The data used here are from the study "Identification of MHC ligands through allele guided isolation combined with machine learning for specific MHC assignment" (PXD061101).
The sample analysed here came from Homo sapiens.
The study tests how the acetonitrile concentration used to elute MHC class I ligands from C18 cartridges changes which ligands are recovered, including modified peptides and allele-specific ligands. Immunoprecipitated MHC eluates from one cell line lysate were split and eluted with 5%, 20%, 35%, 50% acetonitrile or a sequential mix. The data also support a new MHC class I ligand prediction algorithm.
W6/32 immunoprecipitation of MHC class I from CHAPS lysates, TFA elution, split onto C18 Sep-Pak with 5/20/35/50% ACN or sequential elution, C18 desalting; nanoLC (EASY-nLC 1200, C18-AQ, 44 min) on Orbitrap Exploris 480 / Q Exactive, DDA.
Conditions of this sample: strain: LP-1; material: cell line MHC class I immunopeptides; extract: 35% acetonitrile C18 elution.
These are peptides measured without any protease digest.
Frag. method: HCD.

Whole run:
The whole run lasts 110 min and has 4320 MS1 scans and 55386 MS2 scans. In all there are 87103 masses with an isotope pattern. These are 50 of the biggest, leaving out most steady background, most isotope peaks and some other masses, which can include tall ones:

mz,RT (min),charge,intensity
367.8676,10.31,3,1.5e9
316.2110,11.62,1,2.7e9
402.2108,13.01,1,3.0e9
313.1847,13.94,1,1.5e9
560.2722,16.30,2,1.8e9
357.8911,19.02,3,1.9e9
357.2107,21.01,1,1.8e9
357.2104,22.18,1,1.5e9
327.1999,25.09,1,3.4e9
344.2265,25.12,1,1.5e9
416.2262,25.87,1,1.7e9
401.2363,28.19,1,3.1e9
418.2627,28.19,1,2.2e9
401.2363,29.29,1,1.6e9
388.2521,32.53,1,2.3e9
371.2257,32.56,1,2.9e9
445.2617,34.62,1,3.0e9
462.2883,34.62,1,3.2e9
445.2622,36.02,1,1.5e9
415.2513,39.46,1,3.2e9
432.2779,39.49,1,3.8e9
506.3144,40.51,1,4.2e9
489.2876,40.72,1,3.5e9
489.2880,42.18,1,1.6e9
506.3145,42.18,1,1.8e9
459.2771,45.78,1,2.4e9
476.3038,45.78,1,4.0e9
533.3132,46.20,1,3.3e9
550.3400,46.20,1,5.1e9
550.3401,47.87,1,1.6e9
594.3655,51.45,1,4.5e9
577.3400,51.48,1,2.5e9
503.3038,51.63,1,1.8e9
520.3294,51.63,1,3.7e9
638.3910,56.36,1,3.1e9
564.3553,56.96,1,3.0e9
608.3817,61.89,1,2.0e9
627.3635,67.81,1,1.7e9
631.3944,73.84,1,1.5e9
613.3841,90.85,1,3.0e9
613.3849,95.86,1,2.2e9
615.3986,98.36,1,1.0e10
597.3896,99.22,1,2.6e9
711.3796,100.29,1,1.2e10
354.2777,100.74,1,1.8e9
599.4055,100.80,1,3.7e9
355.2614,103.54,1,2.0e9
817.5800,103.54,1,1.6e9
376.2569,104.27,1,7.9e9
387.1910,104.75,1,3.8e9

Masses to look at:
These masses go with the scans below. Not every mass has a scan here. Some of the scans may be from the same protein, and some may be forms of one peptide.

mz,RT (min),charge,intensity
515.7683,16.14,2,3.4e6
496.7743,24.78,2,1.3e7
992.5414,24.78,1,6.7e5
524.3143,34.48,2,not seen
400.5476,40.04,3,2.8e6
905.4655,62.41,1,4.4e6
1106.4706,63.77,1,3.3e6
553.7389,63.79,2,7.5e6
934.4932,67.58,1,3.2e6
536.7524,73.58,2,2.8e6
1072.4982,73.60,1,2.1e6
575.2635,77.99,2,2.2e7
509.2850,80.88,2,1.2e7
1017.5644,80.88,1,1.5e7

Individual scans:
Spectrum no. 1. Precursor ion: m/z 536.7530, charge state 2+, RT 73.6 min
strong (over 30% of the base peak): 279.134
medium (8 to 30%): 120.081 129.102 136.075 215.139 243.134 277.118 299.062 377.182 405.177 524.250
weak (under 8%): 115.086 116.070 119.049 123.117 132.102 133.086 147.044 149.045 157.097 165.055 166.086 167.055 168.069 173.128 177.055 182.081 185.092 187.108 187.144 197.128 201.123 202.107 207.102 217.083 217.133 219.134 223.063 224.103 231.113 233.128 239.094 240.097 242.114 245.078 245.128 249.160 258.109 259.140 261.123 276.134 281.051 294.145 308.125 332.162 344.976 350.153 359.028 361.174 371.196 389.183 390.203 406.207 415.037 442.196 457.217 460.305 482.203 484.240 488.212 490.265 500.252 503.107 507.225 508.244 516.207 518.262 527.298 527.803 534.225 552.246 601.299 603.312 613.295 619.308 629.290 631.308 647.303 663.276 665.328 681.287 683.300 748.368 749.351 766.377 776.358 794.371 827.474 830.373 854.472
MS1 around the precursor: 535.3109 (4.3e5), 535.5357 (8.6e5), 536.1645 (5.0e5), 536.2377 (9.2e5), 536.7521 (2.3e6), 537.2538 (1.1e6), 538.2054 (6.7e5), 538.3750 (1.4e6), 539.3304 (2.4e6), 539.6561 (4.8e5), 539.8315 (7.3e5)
Ranked matches:
1. LEFPSGYPY | 0.98
Source protein: Ubiquitin-conjugating enzyme E2 C (UBE2C, O00762)
Peaks accounted for: y2 at 279.134, Imm-Y at 136.075, b2 at 243.134, a2 at 215.139, Imm-F at 120.081, int. PSGY at 405.177, int. EF at 277.118, int. PSG at 242.114, b7 at 794.371, y1 at 182.081, b6 at 631.308, a7 at 766.377, int. PS at 185.092, int. PSG-H2O at 224.103, int. FP-CO at 217.133, y7 at 830.373, b3 at 390.203, y6 at 683.300, int. SGY at 308.125, int. FPSG at 389.183, int. FP at 245.128, b6-H2O at 613.295, y3 at 442.196, int. FPS at 332.162, b7-H2O at 776.358, int. PS-CO at 157.097, a6 at 603.312, y2-H2O at 261.123

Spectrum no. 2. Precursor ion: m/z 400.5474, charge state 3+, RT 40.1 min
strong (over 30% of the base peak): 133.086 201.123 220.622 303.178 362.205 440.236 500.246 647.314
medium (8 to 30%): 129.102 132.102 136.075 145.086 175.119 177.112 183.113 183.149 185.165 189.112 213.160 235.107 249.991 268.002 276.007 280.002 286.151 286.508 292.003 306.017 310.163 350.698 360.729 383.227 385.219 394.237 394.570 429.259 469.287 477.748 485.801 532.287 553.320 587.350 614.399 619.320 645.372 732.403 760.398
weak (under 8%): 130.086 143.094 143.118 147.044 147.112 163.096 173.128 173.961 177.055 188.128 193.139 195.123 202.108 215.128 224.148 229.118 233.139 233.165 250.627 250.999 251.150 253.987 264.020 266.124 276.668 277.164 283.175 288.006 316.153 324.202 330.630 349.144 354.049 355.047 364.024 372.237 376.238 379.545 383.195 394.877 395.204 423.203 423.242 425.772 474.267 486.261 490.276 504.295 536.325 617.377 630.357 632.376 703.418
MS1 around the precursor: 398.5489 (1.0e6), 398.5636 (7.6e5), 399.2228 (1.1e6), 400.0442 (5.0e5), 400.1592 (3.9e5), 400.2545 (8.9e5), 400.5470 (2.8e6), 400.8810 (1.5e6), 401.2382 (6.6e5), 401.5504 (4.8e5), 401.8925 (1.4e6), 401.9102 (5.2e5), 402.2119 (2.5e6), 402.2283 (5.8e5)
Ranked matches:
1. DIRDFIHQR | 0.99
Source protein: Cadherin-12 (CDH12, P55289)
Peaks accounted for: y3 at 440.236, y3^2+ at 220.622, b5 at 647.314, y8^3+ at 362.205, y2 at 303.178, a2 at 201.123, b4 at 500.246, y1 at 175.119, b6 at 760.398, a5 at 619.320, a6 at 732.403, int. IRDF at 532.287, y7-NH3^2+ at 477.748, b3 at 385.219, y5^2+ at 350.698, y2-NH3 at 286.151, y4 at 553.320, y7^2+ at 486.261, b2 at 229.118, y4^2+ at 277.164, b4^2+ at 250.627

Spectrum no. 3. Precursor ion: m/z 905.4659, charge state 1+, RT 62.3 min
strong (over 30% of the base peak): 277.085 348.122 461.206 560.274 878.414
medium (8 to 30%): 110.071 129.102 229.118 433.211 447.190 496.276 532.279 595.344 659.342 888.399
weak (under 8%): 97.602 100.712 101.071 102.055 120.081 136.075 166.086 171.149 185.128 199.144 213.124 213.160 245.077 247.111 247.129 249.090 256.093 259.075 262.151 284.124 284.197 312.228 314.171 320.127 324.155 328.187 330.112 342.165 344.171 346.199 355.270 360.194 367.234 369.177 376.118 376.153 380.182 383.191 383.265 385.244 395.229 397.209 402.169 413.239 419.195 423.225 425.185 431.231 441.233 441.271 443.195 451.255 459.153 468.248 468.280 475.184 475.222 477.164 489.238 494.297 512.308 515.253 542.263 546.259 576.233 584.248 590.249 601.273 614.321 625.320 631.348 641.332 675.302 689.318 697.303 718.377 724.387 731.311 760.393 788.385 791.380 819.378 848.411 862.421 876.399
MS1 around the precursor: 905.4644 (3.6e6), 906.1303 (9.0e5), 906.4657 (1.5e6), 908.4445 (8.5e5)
Ranked matches:
1. M(+15.99)EALVVEV | 0.99
Source protein: ATP-dependent RNA helicase A (DHX9, Q08211)
Peaks accounted for: b3 at 348.122, b4 at 461.206, b5 at 560.274, b2 at 277.085, a5 at 532.279, a4 at 433.211, b6 at 659.342, b5-CH4SO at 496.276, y2-H2O at 229.118, b6-CH4SO at 595.344, int. ALV at 284.197, b4-CH4SO at 397.209, int. EALV at 413.239, b5-H2O at 542.263, a6 at 631.348, b7 at 788.385, b3-CH4SO at 284.124, a3 at 320.127, int. EAL at 314.171, y3 at 346.199, int. ALVV at 383.265, y2 at 247.129, int. LV at 213.160, a2 at 249.090, b4-H2O at 443.195, b7-CH4SO at 724.387, b6-H2O at 641.332, y3-H2O at 328.187, int. LVV at 312.228, int. VV at 199.144, int. AL at 185.128, int. LVVE at 441.271, int. VV-CO at 171.149, Imm-E at 102.055, a7 at 760.393

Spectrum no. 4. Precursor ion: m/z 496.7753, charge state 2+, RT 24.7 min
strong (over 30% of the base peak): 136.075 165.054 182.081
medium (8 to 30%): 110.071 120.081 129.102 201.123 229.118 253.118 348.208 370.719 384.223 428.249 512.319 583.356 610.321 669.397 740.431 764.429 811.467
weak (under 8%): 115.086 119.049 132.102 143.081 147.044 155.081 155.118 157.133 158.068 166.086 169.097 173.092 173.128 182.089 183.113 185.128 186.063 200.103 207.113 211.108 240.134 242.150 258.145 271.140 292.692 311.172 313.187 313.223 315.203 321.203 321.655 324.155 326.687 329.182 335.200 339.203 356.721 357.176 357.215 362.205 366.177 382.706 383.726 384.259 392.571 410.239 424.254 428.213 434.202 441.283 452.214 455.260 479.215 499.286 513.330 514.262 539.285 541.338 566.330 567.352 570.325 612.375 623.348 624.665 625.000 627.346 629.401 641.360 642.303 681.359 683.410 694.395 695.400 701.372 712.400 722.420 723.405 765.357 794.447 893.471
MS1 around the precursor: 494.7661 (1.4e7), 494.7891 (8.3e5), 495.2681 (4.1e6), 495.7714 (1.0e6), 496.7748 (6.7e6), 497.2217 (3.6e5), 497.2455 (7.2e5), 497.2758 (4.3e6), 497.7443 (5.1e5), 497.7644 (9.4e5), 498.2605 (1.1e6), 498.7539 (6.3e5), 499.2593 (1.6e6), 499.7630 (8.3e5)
Ranked matches:
1. VEKALQAAY | 0.99
Source protein: Aflatoxin B1 aldehyde reductase member 2 (AKR7A2, O43488) (or a close relative)
Peaks accounted for: y1 at 182.081, Imm-Y at 136.075, a2 at 201.123, y2 at 253.118, b7 at 740.431, b2 at 229.118, y7 at 764.429, b8 at 811.467, b7^2+ at 370.719, b6 at 669.397, b4 at 428.249, int. ALQA at 384.223, int. AA at 143.081, b6^2+ at 335.200, int. ALQ at 313.187, y8 at 893.471, int. AA-CO at 115.086, b5 at 541.338, b4-H2O at 410.239, b7-NH3 at 723.405, int. LQ at 242.150, int. QA at 200.103, int. EK-H2O at 240.134, int. QAA at 271.140, int. AL at 185.128, b7-H2O at 722.420, y4-H2O at 434.202, b3 at 357.215, b7-NH3^2+ at 362.205, b6-NH3^2+ at 326.687, int. AL-CO at 157.133, int. KALQ at 441.283, int. EKA at 329.182, y3 at 324.155, y4 at 452.214, b3-H2O at 339.203, int. EK at 258.145, b8-NH3 at 794.447, b2-H2O at 211.108, int. KAL at 313.223, int. EKA-H2O at 311.172

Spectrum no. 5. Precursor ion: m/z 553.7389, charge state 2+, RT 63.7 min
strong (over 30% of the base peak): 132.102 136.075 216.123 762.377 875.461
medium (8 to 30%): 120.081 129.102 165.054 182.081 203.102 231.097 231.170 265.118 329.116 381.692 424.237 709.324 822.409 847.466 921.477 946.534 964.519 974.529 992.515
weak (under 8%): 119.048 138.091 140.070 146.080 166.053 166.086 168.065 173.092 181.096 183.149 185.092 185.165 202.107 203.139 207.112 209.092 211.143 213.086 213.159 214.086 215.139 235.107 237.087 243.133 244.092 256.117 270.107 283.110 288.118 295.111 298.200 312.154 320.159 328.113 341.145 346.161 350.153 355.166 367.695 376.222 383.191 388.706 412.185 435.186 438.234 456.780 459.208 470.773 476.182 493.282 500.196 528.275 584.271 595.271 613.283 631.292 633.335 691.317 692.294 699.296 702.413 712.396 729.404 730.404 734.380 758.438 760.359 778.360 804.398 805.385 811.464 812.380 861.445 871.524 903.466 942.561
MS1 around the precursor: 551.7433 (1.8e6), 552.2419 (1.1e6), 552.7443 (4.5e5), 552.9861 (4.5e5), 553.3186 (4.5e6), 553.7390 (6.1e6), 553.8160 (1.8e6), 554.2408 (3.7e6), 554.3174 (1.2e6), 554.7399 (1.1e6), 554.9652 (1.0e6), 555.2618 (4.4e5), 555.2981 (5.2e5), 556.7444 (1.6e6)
Ranked matches:
1. TELDTAFM(+15.99)Y | 0.99
Source protein: Aflatoxin B1 aldehyde reductase member 2 (AKR7A2, O43488)
Peaks accounted for: Imm-Y at 136.075, a2 at 203.102, Imm-F at 120.081, b2 at 231.097, y1 at 182.081, y2 at 329.116, y2-CH4SO at 265.118, b6 at 631.292, b6-H2O at 613.283, y7-CH4SO at 812.380, b4 at 459.208, b7 at 778.360, y3 at 476.182, b2-H2O at 213.086, int. DTA at 288.118, int. TAF at 320.159, int. DTAF at 435.186, int. DTA-H2O at 270.107, y6-CH4SO at 699.296, y3-CH4SO at 412.185, y5-CH4SO at 584.271

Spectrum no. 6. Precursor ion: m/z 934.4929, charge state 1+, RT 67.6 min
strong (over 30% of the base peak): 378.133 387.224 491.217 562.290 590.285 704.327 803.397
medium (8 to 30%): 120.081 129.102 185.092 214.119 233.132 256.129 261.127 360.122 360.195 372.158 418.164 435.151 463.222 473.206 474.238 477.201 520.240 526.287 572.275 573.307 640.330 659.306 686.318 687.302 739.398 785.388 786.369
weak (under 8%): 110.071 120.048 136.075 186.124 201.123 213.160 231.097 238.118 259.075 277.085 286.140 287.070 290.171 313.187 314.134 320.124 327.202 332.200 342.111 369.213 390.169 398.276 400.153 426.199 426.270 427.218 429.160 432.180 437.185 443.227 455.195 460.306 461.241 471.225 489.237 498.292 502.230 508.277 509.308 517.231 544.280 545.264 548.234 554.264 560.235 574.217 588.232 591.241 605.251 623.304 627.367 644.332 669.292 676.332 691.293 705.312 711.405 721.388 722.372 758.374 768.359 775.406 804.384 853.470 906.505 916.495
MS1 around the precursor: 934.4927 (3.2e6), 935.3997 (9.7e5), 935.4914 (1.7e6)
Ranked matches:
1. TEM(+15.99)LVNVL | 0.99
Source protein: Protein phosphatase 3 catalytic subunit alpha (PPP3CA, Q08209) (or a close relative)
Peaks accounted for: b4 at 491.217, b3 at 378.133, b7 at 803.397, b5 at 590.285, b6 at 704.327, a5 at 562.290, a4 at 463.222, b7-CH4SO at 739.398, int. M(+15.99)LV at 360.195, b6-NH3 at 687.302, b5-H2O at 572.275, b4-H2O at 473.206, b5-CH4SO at 526.287, b7-NH3 at 786.369, int. M(+15.99)LVN at 474.238, b6-H2O at 686.318, b7-H2O at 785.388, b6-CH4SO at 640.330, int. EM(+15.99)L-H2O at 372.158, b2 at 231.097, int. EM(+15.99)L at 390.169, y3-H2O at 327.202, int. VNV at 313.187, y4-H2O at 426.270, int. EM(+15.99)LV at 489.237, a6 at 676.332, b4-CH4SO at 427.218, a7 at 775.406, b3-CH4SO at 314.134, y2-H2O at 213.160

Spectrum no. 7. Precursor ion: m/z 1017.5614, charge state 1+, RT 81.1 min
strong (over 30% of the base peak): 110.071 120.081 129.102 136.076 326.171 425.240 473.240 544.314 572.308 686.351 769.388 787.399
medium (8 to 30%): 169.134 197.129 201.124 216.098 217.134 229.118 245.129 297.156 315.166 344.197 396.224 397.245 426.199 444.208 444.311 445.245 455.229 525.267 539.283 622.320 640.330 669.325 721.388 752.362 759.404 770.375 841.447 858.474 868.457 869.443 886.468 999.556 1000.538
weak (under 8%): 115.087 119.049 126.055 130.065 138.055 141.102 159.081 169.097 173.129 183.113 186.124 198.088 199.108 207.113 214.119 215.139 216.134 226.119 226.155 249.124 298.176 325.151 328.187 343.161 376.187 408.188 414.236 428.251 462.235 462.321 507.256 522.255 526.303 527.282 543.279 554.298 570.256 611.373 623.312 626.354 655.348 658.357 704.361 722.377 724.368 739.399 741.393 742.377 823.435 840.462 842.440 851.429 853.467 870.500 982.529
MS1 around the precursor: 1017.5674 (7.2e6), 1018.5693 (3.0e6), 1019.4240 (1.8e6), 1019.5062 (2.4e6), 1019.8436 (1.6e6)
Ranked matches:
1. FPVEVNTVL | 0.99
Source protein: Protein arginine N-methyltransferase 5 (PRMT5, O14744)
Peaks accounted for: b4 at 473.240, int. PVE at 326.171, b5 at 572.308, int. PVEV at 425.240, a5 at 544.314, Imm-F at 120.081, b6 at 686.351, b7-H2O at 769.388, b7 at 787.399, b2 at 245.129, b3 at 344.197, b8-H2O at 868.457, int. PVEVN at 539.283, a2 at 217.134, b8 at 886.468, a4 at 445.245, int. VNT-H2O at 297.156, int. VNT at 315.166, b8-NH3 at 869.443, parent-NH3 at 1000.538, b7-NH3 at 770.375, parent-H2O at 999.556, int. PVEVNT at 640.330, a8 at 858.474, int. EVNT at 444.208, a7 at 759.404, b4-H2O at 455.229, b6-NH3 at 669.325, a6 at 658.357, int. EVN at 343.161, b5-H2O at 554.298, int. EVN-H2O at 325.151, int. VNTV at 414.236, y8 at 870.500, y4-H2O at 428.251, y8-NH3 at 853.467, int. VEV at 328.187

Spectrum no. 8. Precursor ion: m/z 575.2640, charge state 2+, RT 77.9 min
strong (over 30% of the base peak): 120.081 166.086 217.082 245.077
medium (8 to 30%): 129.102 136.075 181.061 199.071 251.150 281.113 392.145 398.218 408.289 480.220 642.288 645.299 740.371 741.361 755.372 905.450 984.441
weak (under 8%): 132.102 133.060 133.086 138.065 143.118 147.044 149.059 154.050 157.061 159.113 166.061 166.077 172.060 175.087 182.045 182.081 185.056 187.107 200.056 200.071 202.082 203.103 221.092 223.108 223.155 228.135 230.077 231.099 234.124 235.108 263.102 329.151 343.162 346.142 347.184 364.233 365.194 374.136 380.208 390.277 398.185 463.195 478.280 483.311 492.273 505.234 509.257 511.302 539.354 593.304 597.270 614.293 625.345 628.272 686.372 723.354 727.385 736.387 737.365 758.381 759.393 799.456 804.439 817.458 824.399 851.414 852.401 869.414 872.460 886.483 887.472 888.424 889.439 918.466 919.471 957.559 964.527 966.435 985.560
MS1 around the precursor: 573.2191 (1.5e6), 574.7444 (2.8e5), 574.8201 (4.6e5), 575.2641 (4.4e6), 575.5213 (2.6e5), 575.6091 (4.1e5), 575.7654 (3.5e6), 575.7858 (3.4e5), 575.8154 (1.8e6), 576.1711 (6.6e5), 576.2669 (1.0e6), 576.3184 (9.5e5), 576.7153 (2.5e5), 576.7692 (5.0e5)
Ranked matches:
1. DEFLHINDF | 0.99
Source protein: Eukaryotic translation initiation factor 4 gamma 3 (EIF4G3, O43432)
Peaks accounted for: Imm-F at 120.081, a2 at 217.082, y1 at 166.086, b2 at 245.077, int. FLH at 398.218, int. LH at 251.150, b5 at 642.288, y2 at 281.113, b8 at 984.441, int. HIND at 480.220, y6-H2O at 740.371, y5 at 645.299, y7 at 905.450, b6 at 755.372, b3 at 392.145, y6-NH3 at 741.361, y7-NH3 at 888.424, int. FLHI at 511.302, int. LH-CO at 223.155, b7 at 869.414, y5-NH3 at 628.272, a5 at 614.293, int. ND at 230.077, int. LHI at 364.233, y6 at 758.381, y2-H2O at 263.102, int. HIN at 365.194, int. IN at 228.135, b4 at 505.234, b8-H2O at 966.435, int. ND-CO at 202.082, int. LHIN at 478.280, int. IND at 343.162, b6-H2O at 737.365, b3-H2O at 374.136

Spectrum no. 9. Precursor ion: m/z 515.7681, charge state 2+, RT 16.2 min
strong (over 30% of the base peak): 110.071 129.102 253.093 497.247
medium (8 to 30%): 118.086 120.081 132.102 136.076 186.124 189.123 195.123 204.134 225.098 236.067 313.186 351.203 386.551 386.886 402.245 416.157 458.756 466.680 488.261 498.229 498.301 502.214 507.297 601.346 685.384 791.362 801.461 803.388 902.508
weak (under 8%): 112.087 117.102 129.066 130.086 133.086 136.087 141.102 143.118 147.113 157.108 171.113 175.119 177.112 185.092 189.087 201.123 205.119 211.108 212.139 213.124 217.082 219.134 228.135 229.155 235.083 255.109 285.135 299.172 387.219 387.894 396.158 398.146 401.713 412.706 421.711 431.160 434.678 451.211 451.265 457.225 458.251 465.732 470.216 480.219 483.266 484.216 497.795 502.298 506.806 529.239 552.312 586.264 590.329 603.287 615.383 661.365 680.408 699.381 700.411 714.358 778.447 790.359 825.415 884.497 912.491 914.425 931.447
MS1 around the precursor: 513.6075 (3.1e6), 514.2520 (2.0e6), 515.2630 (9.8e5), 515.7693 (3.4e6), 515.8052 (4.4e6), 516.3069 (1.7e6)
Ranked matches:
1. DHYLGKQAV | 0.98
Source protein: GDH/6PGL endoplasmic bifunctional protein (H6PD, O95479)
Peaks accounted for: b2 at 253.093, Imm-H at 110.071, Imm-Y at 136.076, b3 at 416.157, a2 at 225.098, y1 at 118.086, y2 at 189.123, y7 at 778.447, b4 at 529.239, b6 at 714.358, b8^2+ at 457.225, y8^2+ at 458.251, b7-H2O^2+ at 412.706, y5 at 502.298, b7^2+ at 421.711, y3-H2O at 299.172, b5 at 586.264, y2-H2O at 171.113, b2-H2O at 235.083, b3-H2O at 398.146, y6 at 615.383

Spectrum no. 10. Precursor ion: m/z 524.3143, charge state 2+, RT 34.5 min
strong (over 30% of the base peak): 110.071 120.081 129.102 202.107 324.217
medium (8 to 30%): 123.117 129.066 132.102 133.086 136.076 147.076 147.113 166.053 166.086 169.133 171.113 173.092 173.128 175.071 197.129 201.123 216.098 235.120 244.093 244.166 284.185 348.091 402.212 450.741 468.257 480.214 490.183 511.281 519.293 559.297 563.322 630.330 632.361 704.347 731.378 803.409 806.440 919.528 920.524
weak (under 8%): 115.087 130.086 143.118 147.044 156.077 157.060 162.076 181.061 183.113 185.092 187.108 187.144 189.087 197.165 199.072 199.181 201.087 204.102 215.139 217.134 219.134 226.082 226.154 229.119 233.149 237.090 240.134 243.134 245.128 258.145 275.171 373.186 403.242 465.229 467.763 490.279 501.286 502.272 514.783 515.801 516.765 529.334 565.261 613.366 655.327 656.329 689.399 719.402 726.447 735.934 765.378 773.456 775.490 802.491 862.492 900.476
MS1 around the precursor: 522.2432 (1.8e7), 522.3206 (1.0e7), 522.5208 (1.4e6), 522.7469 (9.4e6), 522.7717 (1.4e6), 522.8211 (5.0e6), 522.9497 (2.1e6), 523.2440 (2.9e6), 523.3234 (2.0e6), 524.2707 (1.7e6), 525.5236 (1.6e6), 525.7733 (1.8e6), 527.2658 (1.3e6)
Ranked matches:
1. KLSSLPFQK | 0.90
Source protein: Nuclear transport factor 2 (NUTF2, P61970)
Peaks accounted for: y1-H2O at 129.102, Imm-F at 120.081, y7 at 806.440, y4 at 519.293, y1 at 147.113, y8 isotope at 920.524, y8 at 919.528, parent-NH3^2+ at 515.801, b7 at 773.456, y1-NH3 at 130.086, b5 at 529.334, y2 at 275.171, y4-H2O at 501.286, y6 at 719.402, y2-NH3 at 258.145

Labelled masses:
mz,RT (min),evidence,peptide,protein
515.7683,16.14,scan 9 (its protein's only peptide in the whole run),DHYLGKQAV,H6PD (rests on one peptide)
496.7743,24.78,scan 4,VEKALQAAY,AKR7A2 (or a close relative)
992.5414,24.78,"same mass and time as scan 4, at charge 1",VEKALQAAY,AKR7A2 (or a close relative)
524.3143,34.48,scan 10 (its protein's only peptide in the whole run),KLSSLPFQK,NUTF2 (rests on one peptide)
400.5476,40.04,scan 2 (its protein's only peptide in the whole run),DIRDFIHQR,CDH12 (rests on one peptide)
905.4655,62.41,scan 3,M(+15.99)EALVVEV,DHX9
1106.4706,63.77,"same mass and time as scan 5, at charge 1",TELDTAFM(+15.99)Y,AKR7A2
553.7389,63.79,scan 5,TELDTAFM(+15.99)Y,AKR7A2
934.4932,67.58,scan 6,TEM(+15.99)LVNVL,PPP3CA (or a close relative)
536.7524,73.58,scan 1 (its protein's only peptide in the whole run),LEFPSGYPY,UBE2C (rests on one peptide)
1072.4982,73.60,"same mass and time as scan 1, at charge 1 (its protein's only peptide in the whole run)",LEFPSGYPY,UBE2C (rests on one peptide)
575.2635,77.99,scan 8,DEFLHINDF,EIF4G3
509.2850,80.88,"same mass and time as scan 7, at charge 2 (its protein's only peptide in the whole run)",FPVEVNTVL,PRMT5 (rests on one peptide)
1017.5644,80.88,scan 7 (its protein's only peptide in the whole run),FPVEVNTVL,PRMT5 (rests on one peptide)

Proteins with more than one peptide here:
- Scans 4 and 5: 2 peptides of Aflatoxin B1 aldehyde reductase member 2 (AKR7A2, O43488). These scans cover residues 69-77 and 276-284 of its 359 residues. 1 of the peptides could also come from a close relative.